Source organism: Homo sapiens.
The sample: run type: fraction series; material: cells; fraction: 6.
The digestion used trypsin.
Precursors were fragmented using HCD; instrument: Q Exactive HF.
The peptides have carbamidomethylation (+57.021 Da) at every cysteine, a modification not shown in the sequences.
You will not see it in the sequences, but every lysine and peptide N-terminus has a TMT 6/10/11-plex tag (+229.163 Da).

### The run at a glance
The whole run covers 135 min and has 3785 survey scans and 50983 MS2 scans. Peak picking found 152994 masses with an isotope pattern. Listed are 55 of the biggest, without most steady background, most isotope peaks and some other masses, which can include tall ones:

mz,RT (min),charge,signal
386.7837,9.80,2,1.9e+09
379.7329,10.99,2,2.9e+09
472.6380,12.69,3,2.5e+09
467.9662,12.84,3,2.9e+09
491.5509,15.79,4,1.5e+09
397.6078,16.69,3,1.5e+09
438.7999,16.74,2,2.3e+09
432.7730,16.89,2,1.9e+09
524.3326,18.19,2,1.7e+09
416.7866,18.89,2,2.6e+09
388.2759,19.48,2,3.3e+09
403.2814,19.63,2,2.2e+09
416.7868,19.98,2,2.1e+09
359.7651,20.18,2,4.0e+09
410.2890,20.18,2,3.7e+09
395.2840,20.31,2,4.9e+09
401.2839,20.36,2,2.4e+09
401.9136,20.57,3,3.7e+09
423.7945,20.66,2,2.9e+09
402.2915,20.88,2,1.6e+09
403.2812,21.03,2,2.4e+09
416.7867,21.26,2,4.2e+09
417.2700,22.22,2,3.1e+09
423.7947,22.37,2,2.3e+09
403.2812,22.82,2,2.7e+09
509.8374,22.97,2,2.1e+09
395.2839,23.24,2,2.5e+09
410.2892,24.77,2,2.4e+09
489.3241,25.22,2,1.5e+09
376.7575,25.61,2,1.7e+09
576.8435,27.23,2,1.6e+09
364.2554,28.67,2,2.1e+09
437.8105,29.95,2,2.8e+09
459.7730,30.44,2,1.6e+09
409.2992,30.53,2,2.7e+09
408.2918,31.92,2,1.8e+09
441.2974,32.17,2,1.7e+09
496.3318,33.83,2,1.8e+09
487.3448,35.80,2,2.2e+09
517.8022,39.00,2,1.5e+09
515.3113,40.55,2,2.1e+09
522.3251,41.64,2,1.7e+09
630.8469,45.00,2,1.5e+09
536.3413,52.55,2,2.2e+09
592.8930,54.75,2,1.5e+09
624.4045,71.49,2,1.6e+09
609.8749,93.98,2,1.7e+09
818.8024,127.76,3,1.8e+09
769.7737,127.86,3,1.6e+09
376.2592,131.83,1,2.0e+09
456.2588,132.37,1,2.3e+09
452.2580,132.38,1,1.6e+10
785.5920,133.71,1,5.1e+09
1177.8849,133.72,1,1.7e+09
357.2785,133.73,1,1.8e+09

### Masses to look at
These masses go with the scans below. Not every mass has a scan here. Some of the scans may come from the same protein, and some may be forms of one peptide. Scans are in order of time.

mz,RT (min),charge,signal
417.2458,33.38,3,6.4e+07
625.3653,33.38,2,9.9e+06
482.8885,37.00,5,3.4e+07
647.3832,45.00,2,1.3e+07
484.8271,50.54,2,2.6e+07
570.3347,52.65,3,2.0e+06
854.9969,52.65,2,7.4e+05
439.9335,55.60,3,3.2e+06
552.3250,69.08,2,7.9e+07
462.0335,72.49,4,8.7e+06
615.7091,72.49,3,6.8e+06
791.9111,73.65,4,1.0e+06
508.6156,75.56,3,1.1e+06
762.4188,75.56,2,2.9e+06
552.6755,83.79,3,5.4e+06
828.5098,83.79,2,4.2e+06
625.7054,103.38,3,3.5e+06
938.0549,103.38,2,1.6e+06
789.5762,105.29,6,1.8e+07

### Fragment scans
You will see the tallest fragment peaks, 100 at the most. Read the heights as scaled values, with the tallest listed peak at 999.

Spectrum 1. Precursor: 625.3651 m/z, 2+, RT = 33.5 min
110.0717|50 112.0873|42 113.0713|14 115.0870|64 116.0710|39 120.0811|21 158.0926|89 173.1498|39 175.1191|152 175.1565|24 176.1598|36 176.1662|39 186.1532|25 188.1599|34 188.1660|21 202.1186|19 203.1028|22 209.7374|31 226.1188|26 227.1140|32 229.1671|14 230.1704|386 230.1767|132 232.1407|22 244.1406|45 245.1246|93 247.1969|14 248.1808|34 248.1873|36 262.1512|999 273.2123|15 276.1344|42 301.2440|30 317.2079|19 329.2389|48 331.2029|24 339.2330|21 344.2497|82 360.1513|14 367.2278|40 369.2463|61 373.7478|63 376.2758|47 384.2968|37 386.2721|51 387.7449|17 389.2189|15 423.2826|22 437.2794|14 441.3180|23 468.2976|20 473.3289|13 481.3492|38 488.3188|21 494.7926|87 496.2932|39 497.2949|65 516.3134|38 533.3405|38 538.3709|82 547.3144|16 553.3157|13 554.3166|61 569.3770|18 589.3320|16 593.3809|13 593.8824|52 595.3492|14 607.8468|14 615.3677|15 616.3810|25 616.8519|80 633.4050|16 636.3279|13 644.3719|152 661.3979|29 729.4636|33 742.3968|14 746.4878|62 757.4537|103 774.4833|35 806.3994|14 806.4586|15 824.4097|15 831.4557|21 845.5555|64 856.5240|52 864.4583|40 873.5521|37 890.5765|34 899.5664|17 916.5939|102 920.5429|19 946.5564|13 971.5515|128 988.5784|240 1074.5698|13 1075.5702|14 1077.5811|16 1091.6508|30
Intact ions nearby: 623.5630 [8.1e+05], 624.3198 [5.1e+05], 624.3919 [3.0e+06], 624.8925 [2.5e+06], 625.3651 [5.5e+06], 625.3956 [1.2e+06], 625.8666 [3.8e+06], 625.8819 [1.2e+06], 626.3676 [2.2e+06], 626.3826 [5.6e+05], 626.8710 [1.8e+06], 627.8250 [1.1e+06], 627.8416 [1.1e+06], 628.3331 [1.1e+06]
Leading candidate: RFQLVDSR
Estimated probability: 0.99
Runners-up: -
Peak labels: 112.09 -> imm. R-NH3, 120.08 -> imm. F, 158.09 -> y1-NH3, 175.12 -> y1, 230.17 -> intact tag, 244.14 -> y2-H2O, 245.12 -> y2-NH3, 262.15 -> y2, 276.13 -> int. FQ, 360.15 -> y3-NH3, 386.27 -> b1, 387.74 -> b4++, 389.22 -> int. FQL, 437.28 -> b5++, 494.79 -> b6++, 516.31 -> b2-NH3, 533.34 -> b2, 589.33 -> y5, 616.85 -> prec-NH3++, 633.41 -> a3, 644.37 -> b3-NH3, 661.40 -> b3, 746.49 -> a4, 757.45 -> b4-NH3, 774.48 -> b4, 845.56 -> a5, 856.52 -> b5-NH3, 864.46 -> y7, 873.55 -> b5, 971.55 -> b6-NH3, 988.58 -> b6

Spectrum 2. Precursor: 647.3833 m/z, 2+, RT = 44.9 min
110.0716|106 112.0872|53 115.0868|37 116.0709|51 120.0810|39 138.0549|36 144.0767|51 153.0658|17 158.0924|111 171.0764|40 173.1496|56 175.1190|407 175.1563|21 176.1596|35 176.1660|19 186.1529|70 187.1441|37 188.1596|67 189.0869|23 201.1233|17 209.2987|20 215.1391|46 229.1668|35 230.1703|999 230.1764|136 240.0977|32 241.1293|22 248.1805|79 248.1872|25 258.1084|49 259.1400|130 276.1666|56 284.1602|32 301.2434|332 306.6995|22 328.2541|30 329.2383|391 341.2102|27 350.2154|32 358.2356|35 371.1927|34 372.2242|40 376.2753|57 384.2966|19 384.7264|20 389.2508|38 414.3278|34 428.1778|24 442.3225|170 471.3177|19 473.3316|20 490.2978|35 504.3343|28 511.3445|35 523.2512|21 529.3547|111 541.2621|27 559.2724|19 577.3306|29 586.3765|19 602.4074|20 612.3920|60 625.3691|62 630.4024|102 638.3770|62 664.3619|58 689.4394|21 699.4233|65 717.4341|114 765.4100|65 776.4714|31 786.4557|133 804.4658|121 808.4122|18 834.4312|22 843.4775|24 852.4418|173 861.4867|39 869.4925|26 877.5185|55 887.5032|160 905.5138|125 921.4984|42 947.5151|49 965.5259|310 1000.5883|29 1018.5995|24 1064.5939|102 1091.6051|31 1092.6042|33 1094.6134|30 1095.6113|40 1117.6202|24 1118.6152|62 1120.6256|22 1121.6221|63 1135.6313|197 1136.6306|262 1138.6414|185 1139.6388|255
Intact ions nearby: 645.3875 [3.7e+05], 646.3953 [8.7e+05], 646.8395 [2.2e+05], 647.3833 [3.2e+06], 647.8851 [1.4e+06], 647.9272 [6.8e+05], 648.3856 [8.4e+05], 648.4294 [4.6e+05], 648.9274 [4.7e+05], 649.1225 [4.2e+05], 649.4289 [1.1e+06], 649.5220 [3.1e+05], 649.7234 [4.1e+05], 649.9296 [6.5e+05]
Leading candidate: VLSTSSTLTR
Estimated probability: 0.99
Runners-up: -
Peak labels: 112.09 -> imm. R-NH3, 158.09 -> y1-NH3, 171.08 -> int. ST-H2O, 175.12 -> y1, 187.14 -> int. TL-CO, 189.09 -> int. ST, 201.12 -> int. LS, 215.14 -> int. TL, 230.17 -> intact tag, 259.14 -> y2-NH3, 276.17 -> y2, 301.24 -> a1, 329.24 -> b1, 372.22 -> y3-NH3, 389.25 -> y3, 414.33 -> a2, 442.32 -> b2, 490.30 -> y4, 511.34 -> b3-H2O, 529.35 -> b3, 577.33 -> y5, 602.41 -> a4, 612.39 -> b4-H2O, 630.40 -> b4, 638.38 -> prec-H2O++, 664.36 -> y6, 689.44 -> a5, 699.42 -> b5-H2O, 717.43 -> b5, 765.41 -> y7, 776.47 -> a6, 786.46 -> b6-H2O, 804.47 -> b6, 834.43 -> y8-H2O, 852.44 -> y8, 877.52 -> a7, 887.50 -> b7-H2O, 905.51 -> b7, 947.52 -> y9-H2O, 965.53 -> y9, 1000.59 -> b8-H2O, 1018.60 -> b8

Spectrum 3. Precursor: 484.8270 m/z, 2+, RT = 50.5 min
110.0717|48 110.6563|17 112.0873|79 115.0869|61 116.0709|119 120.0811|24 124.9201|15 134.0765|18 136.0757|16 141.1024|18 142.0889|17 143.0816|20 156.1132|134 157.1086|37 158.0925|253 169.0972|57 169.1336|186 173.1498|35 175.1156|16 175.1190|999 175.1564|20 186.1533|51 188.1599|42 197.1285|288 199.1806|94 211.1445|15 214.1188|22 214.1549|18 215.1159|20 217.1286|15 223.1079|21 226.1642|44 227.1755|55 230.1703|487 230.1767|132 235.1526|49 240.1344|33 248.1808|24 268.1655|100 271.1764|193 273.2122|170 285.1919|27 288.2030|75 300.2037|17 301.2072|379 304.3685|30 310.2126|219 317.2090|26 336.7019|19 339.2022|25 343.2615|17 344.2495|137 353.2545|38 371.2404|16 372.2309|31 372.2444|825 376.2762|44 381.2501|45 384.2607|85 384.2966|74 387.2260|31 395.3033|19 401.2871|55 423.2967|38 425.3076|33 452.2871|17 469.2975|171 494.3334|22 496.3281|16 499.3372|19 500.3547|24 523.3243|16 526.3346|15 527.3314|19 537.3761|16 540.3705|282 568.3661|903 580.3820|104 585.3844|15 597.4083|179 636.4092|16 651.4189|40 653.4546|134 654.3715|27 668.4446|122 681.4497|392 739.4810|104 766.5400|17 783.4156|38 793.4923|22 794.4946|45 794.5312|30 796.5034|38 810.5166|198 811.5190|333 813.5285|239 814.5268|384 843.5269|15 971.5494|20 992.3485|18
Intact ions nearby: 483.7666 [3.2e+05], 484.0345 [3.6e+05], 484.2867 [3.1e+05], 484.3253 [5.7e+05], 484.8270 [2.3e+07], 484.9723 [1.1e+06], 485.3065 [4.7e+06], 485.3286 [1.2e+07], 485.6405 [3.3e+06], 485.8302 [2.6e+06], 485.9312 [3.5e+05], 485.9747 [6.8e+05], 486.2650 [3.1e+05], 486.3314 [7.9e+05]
Leading candidate: AAPVLLR
Estimated probability: 0.99
Runners-up: -
Peak labels: 112.09 -> imm. R-NH3, 141.10 -> int. AP-CO, 157.11 -> y1-H2O, 158.09 -> y1-NH3, 169.10 -> int. AP, 169.13 -> int. PV-CO, 175.12 -> y1, 197.13 -> int. PV, 199.18 -> int. LL-CO, 227.18 -> int. LL, 230.17 -> intact tag, 268.17 -> int. APV, 271.18 -> y2-NH3, 273.21 -> a1, 288.20 -> y2, 301.21 -> b1, 310.21 -> int. PVL, 344.25 -> a2, 372.24 -> b2, 381.25 -> int. APVL, 384.26 -> y3-NH3, 401.29 -> y3, 423.30 -> int. PVLL, 469.30 -> b3, 500.35 -> y4, 540.37 -> a4, 568.37 -> b4, 580.38 -> y5-NH3, 597.41 -> y5, 651.42 -> y6-NH3, 653.45 -> a5, 668.44 -> y6, 681.45 -> b5, 766.54 -> a6, 794.53 -> b6

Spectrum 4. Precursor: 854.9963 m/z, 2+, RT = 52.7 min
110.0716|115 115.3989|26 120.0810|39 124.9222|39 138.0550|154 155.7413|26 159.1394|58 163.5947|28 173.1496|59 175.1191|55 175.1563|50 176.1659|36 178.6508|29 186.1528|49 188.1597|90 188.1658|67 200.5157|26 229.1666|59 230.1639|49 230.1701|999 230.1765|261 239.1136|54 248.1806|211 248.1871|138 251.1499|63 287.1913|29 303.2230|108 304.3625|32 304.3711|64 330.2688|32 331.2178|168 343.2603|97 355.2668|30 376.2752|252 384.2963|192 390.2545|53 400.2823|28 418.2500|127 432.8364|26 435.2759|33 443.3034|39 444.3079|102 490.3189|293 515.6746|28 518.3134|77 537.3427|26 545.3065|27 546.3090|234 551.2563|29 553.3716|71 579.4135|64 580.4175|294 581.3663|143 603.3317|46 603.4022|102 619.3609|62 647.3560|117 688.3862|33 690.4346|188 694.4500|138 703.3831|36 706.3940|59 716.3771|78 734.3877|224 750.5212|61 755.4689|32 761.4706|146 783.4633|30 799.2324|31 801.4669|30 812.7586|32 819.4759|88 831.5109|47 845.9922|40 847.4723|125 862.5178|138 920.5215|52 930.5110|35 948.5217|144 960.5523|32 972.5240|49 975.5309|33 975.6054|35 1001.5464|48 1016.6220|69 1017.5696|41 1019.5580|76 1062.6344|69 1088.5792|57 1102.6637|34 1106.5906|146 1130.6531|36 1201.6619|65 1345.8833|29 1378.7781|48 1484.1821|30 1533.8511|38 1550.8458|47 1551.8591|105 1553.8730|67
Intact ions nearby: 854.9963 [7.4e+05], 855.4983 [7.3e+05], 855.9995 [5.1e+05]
Leading candidate: TSQTSLTASINK
Estimated probability: 0.99
Runners-up: -
Peak labels: 230.17 -> intact tag, 303.22 -> a1, 331.22 -> b1, 376.28 -> y1, 390.25 -> a2, 418.25 -> b2, 490.32 -> y2, 518.31 -> a3, 546.31 -> b3, 603.40 -> y3, 619.36 -> a4, 647.36 -> b4, 690.43 -> y4, 706.39 -> a5, 716.38 -> b5-H2O, 734.39 -> b5, 761.47 -> y5, 819.48 -> a6, 845.99 -> prec-H2O++, 847.47 -> b6, 862.52 -> y6, 920.52 -> a7, 930.51 -> b7-H2O, 948.52 -> b7, 975.61 -> y7, 1001.55 -> b8-H2O, 1019.56 -> b8, 1062.63 -> y8, 1088.58 -> b9-H2O, 1106.59 -> b9, 1201.66 -> b10-H2O, 1378.78 -> y11

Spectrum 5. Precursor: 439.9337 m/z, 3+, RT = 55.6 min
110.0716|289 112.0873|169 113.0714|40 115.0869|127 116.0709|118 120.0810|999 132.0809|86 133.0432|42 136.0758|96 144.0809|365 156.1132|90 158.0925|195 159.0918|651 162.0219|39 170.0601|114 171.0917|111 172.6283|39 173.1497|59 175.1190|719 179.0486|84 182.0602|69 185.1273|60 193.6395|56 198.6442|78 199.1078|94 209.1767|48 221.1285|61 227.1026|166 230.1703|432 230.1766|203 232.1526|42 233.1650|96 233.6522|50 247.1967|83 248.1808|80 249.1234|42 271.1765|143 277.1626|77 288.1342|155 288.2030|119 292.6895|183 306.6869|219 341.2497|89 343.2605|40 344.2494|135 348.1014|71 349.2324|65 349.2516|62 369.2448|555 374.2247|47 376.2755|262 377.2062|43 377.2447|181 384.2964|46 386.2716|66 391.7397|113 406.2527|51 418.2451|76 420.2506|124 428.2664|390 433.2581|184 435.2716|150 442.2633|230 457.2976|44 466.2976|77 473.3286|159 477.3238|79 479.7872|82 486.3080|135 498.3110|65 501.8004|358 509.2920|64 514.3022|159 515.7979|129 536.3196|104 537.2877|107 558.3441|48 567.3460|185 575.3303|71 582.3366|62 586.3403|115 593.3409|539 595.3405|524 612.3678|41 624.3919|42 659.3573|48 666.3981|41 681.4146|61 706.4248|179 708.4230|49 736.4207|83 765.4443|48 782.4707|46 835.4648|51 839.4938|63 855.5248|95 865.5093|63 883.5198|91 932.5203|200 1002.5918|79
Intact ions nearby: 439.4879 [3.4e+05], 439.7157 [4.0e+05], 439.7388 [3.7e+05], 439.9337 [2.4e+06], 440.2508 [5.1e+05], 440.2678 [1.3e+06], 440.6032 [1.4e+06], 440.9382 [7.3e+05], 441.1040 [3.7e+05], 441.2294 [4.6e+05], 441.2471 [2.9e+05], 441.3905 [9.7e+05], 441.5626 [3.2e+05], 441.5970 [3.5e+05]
Leading candidate: RPEIGTFLR
Estimated probability: 0.99
Runners-up: -
Peak labels: 112.09 -> imm. R-NH3, 120.08 -> imm. F, 158.09 -> y1-NH3, 175.12 -> y1, 193.64 -> b1++, 230.17 -> intact tag, 233.65 -> b2-NH3++, 271.18 -> y2-NH3, 288.20 -> y2, 306.69 -> b3++, 386.27 -> b1, 391.74 -> b5++, 433.26 -> b6-H2O++, 435.27 -> y3, 442.26 -> b6++, 466.30 -> b2-NH3, 515.80 -> b7++, 536.32 -> y4, 575.33 -> y5-H2O, 593.34 -> y5, 595.34 -> b3-NH3, 612.37 -> b3, 706.42 -> y6, 708.42 -> b4-NH3, 765.44 -> b5-NH3, 782.47 -> b5, 835.46 -> y7, 855.52 -> a6, 865.51 -> b6-H2O, 883.52 -> b6, 932.52 -> y8

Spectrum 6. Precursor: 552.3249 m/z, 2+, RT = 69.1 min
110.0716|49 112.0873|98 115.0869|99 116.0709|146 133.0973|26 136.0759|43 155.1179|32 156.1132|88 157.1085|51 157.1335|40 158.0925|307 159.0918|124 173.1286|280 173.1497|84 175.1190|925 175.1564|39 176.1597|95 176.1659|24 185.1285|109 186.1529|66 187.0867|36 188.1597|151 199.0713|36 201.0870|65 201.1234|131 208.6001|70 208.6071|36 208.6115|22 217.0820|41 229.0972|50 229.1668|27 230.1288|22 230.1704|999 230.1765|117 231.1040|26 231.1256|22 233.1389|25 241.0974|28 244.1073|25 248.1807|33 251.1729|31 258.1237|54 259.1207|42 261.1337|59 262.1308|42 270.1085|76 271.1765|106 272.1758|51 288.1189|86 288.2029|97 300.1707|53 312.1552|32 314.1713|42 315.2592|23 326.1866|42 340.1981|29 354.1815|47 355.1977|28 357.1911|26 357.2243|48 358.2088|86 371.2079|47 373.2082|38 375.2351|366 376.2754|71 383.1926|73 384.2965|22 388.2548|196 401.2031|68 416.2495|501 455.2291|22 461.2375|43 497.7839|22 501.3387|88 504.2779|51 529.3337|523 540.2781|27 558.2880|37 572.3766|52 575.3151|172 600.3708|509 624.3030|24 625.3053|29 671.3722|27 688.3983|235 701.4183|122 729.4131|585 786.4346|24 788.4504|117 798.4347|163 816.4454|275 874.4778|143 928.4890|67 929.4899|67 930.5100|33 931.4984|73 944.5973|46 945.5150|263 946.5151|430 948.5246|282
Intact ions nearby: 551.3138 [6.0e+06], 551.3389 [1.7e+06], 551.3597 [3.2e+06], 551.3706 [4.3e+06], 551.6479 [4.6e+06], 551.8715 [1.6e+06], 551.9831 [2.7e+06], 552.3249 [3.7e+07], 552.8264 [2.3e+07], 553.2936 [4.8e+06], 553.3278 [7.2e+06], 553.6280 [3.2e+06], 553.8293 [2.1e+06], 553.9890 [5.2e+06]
Leading candidate: WLAESIR
Estimated probability: 0.95
Runners-up: -
Peak labels: 112.09 -> imm. R-NH3, 157.11 -> y1-H2O, 157.13 -> int. LA-CO, 158.09 -> y1-NH3, 159.09 -> imm. W, 173.13 -> int. SI-CO, 175.12 -> y1, 185.13 -> int. LA, 199.07 -> int. ES-H2O, 201.09 -> int. AE, 201.12 -> int. SI, 217.08 -> int. ES, 230.17 -> intact tag, 270.11 -> int. AES-H2O, 271.18 -> y2-NH3, 288.12 -> int. AES, 288.20 -> y2, 314.17 -> int. LAE, 357.22 -> y3-H2O, 358.21 -> y3-NH3, 375.24 -> y3, 388.25 -> a1, 401.20 -> int. LAES, 416.25 -> b1, 501.34 -> a2, 504.28 -> y4, 529.33 -> b2, 558.29 -> y5-NH3, 572.38 -> a3, 575.32 -> y5, 600.37 -> b3, 671.37 -> y6-NH3, 688.40 -> y6, 701.42 -> a4, 729.41 -> b4, 788.45 -> a5, 798.43 -> b5-H2O, 816.45 -> b5

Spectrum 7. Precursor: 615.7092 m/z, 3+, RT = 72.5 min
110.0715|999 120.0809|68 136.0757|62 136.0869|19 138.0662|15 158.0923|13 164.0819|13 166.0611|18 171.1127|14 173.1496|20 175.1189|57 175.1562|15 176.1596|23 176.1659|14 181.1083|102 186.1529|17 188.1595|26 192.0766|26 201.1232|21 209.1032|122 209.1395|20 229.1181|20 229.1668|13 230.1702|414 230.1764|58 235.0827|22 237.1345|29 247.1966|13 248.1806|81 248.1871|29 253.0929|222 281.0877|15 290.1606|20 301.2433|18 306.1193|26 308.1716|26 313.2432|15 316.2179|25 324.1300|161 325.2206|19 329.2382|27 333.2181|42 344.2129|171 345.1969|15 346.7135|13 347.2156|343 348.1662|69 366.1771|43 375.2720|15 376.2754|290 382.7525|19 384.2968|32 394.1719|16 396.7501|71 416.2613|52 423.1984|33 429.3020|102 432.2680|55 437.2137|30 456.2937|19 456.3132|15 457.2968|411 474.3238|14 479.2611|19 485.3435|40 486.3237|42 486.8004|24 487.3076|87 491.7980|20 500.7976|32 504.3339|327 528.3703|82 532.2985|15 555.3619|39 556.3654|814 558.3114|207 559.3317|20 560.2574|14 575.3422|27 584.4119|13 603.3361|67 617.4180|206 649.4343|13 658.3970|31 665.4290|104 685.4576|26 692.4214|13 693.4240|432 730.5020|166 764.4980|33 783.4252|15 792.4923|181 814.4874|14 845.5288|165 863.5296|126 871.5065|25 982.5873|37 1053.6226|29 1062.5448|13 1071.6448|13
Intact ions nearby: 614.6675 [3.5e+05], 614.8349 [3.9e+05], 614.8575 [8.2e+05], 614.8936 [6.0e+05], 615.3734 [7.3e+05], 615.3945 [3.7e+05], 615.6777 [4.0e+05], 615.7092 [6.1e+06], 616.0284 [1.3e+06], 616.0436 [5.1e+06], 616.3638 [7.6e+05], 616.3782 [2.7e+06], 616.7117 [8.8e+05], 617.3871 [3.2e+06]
Leading candidate: NLVHVAHDLIQK
Estimated probability: 0.99
Runners-up: -
Peak labels: 110.07 -> imm. H, 171.11 -> int. VA, 181.11 -> int. AH-CO, 201.12 -> int. DL-CO, 209.10 -> int. AH, 209.14 -> int. VH-CO, 229.12 -> int. DL, 230.17 -> intact tag, 237.13 -> int. VH, 253.09 -> int. HD, 308.17 -> int. HVA, 316.22 -> a1, 324.13 -> int. AHD, 344.21 -> b1, 347.22 -> b4++, 366.18 -> int. HDL, 376.28 -> y1, 396.75 -> b5++, 423.20 -> int. VAHD, 429.30 -> a2, 432.27 -> b6++, 437.21 -> int. AHDL, 457.30 -> b2, 479.26 -> int. HDLI, 486.32 -> y2-H2O, 487.31 -> y2-NH3, 491.80 -> y6++, 500.80 -> b7++, 504.33 -> y2, 528.37 -> a3, 556.37 -> b3, 558.31 -> b8++, 617.42 -> y3, 665.43 -> a4, 693.42 -> b4, 730.50 -> y4, 764.50 -> a5, 792.49 -> b5, 845.53 -> y5, 863.53 -> b6, 982.59 -> y6, 1053.62 -> y7

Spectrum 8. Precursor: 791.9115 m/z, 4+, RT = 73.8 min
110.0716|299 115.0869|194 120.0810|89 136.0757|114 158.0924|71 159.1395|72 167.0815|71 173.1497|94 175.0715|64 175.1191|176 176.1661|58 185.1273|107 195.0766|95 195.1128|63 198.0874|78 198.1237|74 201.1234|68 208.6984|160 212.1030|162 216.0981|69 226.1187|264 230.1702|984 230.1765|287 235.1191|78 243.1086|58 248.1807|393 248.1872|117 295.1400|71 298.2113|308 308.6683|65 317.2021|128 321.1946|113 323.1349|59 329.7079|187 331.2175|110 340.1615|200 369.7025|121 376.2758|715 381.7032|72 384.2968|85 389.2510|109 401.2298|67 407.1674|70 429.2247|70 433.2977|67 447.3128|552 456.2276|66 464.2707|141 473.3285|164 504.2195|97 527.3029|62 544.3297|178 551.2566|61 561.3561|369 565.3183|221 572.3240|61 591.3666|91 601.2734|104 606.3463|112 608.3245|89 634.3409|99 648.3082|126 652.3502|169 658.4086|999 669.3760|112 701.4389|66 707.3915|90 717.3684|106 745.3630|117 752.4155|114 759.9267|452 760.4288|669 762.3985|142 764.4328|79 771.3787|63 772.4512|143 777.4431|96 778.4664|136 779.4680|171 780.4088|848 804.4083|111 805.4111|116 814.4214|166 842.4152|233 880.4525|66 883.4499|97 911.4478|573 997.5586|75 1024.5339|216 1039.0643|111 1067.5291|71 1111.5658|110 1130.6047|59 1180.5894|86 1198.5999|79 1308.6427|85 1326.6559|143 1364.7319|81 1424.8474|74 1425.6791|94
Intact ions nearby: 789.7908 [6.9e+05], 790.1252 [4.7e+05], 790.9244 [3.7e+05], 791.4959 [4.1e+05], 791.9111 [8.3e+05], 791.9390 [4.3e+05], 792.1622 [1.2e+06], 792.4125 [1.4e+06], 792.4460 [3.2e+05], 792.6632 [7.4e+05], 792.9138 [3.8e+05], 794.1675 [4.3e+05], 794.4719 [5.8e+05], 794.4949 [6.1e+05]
Leading candidate: SFTSQMLSSQPPPHGDLGAPQNPNAK
Estimated probability: 0.99
Runners-up: -
Peak labels: 110.07 -> imm. H, 120.08 -> imm. F, 175.07 -> int. SS, 195.11 -> int. PP, 198.09 -> int. SQ-H2O, 198.12 -> int. QP-CO, 201.12 -> int. LS, 212.10 -> int. NP, 216.10 -> int. SQ, 226.12 -> int. QP, 230.17 -> intact tag, 235.12 -> int. PH, 243.11 -> int. QN, 317.20 -> b1, 321.19 -> y4-NH3++, 329.71 -> y4++, 340.16 -> int. PQN, 376.28 -> y1, 407.17 -> int. PHGD, 429.22 -> int. PPPH, 447.31 -> y2, 464.27 -> b2, 504.22 -> int. PPHGD, 544.33 -> y3-NH3, 551.26 -> int. PQNPN, 561.36 -> y3, 565.32 -> b3, 601.27 -> int. PPPHGD, 634.34 -> b4-H2O, 652.35 -> b4, 658.41 -> y4, 752.42 -> a5, 762.40 -> b5-H2O, 772.45 -> y5, 780.41 -> b5, 814.42 -> y14-NH3++, 883.45 -> a6, 911.45 -> b6, 997.56 -> y7, 1024.53 -> b7, 1111.57 -> b8, 1180.59 -> b9-H2O, 1198.60 -> b9, 1308.64 -> b10-H2O, 1326.66 -> b10

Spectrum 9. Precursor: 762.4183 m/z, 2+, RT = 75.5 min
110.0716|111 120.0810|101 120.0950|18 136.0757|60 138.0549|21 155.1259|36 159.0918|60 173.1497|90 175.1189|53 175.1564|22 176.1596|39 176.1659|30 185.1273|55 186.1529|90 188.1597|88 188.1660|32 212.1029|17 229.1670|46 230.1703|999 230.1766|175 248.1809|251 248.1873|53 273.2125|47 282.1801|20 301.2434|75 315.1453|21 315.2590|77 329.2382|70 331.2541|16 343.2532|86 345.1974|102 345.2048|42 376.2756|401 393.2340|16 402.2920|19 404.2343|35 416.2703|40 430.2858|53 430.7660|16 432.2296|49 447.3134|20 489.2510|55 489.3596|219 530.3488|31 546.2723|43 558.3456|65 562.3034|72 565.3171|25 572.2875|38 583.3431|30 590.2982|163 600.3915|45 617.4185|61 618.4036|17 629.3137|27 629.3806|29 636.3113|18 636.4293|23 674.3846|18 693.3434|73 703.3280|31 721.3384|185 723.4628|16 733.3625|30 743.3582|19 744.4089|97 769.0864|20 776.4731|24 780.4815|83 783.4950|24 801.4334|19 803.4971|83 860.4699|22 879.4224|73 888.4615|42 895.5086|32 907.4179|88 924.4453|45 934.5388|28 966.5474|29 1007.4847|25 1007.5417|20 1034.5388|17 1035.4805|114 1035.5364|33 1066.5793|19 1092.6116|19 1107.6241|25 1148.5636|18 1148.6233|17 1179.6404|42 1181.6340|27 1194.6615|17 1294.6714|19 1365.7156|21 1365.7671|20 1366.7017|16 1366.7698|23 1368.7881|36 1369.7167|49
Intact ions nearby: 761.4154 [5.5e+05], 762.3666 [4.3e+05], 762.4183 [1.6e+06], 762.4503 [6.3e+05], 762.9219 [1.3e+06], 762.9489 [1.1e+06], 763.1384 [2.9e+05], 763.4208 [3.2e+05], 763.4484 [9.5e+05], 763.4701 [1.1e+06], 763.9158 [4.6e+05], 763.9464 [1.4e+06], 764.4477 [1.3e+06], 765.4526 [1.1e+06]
Leading candidate: DSGTMWQLK
Estimated probability: 0.99
Runners-up: -
Peak labels: 159.09 -> imm. W, 230.17 -> intact tag, 345.20 -> b1, 376.28 -> y1, 404.23 -> a2, 432.23 -> b2, 489.25 -> b3, 489.36 -> y2, 562.30 -> a4, 572.29 -> b4-H2O, 590.30 -> b4, 600.39 -> y3-NH3, 617.42 -> y3, 693.34 -> a5, 703.33 -> b5-H2O, 721.34 -> b5, 803.50 -> y4, 879.42 -> a6, 907.42 -> b6, 934.54 -> y5, 1007.48 -> a7, 1035.48 -> b7, 1092.61 -> y7, 1148.56 -> b8, 1179.64 -> y8

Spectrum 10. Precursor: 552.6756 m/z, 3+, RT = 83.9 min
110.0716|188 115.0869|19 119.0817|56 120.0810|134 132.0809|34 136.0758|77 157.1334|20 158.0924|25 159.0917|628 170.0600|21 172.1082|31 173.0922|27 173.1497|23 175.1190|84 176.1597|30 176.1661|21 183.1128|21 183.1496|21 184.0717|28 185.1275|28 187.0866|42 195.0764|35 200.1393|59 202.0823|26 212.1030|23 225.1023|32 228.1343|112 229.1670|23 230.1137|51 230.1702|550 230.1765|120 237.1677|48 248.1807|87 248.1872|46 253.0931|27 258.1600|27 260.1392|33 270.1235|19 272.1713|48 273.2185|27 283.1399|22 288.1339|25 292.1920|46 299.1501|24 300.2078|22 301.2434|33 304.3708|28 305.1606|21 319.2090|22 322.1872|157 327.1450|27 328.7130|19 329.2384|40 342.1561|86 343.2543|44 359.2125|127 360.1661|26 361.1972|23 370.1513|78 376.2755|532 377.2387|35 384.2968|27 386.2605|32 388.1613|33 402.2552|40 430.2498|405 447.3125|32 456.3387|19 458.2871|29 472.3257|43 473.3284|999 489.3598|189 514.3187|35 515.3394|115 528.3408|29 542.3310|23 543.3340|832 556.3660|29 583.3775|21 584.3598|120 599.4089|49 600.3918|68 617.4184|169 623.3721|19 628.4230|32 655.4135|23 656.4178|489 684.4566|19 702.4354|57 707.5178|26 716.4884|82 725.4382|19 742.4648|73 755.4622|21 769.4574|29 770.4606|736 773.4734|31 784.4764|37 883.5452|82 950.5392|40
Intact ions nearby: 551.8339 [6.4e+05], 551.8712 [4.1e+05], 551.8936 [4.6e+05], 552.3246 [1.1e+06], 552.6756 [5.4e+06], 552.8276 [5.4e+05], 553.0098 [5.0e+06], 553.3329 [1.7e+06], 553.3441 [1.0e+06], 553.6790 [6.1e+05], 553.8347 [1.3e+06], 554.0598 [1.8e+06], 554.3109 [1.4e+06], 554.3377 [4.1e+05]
Leading candidate: EAIINLATQPK
Estimated probability: 0.99
Runners-up: -
Peak labels: 157.13 -> int. AI-CO, 173.09 -> int. AT, 185.13 -> int. AI, 200.14 -> int. IN-CO, 212.10 -> int. TQ-H2O, 228.13 -> int. IN, 230.11 -> int. TQ, 230.17 -> intact tag, 237.17 -> y2++, 359.21 -> b1, 376.28 -> y1, 402.26 -> a2, 430.25 -> b2, 473.33 -> y2, 515.34 -> a3, 543.33 -> b3, 583.38 -> y3-H2O, 584.36 -> y3-NH3, 628.42 -> a4, 656.42 -> b4, 702.44 -> y4, 742.46 -> a5, 755.46 -> y5-H2O, 770.46 -> b5, 773.47 -> y5, 883.55 -> b6

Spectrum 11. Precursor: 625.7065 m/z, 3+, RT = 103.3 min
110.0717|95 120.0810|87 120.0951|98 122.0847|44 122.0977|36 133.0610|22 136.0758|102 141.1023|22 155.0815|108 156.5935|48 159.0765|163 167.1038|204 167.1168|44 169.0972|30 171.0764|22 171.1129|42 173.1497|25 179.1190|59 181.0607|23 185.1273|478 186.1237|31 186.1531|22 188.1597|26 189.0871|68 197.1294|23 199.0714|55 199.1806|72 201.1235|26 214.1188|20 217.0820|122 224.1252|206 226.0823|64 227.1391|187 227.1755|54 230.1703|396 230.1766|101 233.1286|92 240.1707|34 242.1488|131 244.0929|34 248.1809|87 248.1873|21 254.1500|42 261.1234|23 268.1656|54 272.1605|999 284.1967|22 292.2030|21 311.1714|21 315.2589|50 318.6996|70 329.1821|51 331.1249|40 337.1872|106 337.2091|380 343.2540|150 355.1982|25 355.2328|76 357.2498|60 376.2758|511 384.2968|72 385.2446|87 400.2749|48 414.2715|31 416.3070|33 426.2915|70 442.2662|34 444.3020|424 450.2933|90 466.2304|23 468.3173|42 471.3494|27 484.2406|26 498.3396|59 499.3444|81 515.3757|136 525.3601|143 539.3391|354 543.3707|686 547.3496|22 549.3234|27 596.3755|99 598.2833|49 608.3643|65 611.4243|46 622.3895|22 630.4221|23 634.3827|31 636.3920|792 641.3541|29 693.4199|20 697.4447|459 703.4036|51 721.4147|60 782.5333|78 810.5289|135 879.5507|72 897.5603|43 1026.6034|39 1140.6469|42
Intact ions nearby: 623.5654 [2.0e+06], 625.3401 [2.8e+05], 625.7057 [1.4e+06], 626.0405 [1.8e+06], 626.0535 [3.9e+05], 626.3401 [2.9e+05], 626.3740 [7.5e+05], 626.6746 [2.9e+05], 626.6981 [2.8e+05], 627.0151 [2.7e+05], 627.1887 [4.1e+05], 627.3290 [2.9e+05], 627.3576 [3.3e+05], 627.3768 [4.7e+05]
Leading candidate: LTVPGLSENVPYK
Estimated probability: 0.99
Runners-up: -
Peak labels: 136.08 -> imm. Y, 230.17 -> intact tag, 254.15 -> int. VPG, 268.17 -> int. PGL, 311.17 -> int. NVP, 315.26 -> a1, 318.70 -> y3++, 331.12 -> int. SEN, 343.25 -> b1, 355.20 -> int. TVPG, 376.28 -> y1, 416.31 -> a2, 426.29 -> b2-H2O, 444.30 -> b2, 484.24 -> int. PGLSE, 515.38 -> a3, 525.36 -> b3-H2O, 539.34 -> y2, 543.37 -> b3, 598.28 -> int. PGLSEN, 636.39 -> y3, 697.44 -> b5, 782.53 -> a6, 810.53 -> b6, 879.55 -> b7-H2O, 897.56 -> b7, 1026.60 -> b8, 1140.65 -> b9

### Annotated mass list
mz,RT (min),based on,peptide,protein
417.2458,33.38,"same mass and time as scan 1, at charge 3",RFQLVDSR,TST
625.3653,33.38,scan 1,RFQLVDSR,TST
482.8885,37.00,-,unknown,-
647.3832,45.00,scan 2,VLSTSSTLTR,ITGB4
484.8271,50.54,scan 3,AAPVLLR,VKORC1L1
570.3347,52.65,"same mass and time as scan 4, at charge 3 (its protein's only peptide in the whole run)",TSQTSLTASINK,FAM169A (rests on one peptide)
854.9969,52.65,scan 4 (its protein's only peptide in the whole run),TSQTSLTASINK,FAM169A (rests on one peptide)
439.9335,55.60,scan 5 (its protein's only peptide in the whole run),RPEIGTFLR,TMEM245 (rests on one peptide)
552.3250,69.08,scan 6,WLAESIR,TST (or a close relative)
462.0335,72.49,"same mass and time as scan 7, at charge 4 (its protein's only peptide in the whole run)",NLVHVAHDLIQK,FAM118B (rests on one peptide)
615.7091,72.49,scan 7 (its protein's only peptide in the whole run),NLVHVAHDLIQK,FAM118B (rests on one peptide)
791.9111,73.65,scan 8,SFTSQMLSSQPPPHGDLGAPQNPNAK,ITGB4
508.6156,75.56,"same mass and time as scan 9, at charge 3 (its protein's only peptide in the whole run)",DSGTMWQLK,UTP6 (rests on one peptide)
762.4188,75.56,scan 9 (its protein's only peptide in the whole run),DSGTMWQLK,UTP6 (rests on one peptide)
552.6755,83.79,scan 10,EAIINLATQPK,ITGB4
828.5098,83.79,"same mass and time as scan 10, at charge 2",EAIINLATQPK,ITGB4
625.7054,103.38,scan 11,LTVPGLSENVPYK,ITGB4
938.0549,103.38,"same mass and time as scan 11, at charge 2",LTVPGLSENVPYK,ITGB4
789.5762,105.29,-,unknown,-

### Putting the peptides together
- Scans 1 and 6: 2 peptides of Thiosulfate sulfurtransferase (TST, Q16762). These scans cover residues 15-21 and 176-183 of its 297 residues. 1 of the peptides could also come from a close relative.
- Scans 2, 8, 10 and 11: 4 peptides of Integrin beta-4 (ITGB4, P16144). These scans cover residues 1111-1136, 1311-1321, 1481-1490 and 1701-1713 of its 1822 residues.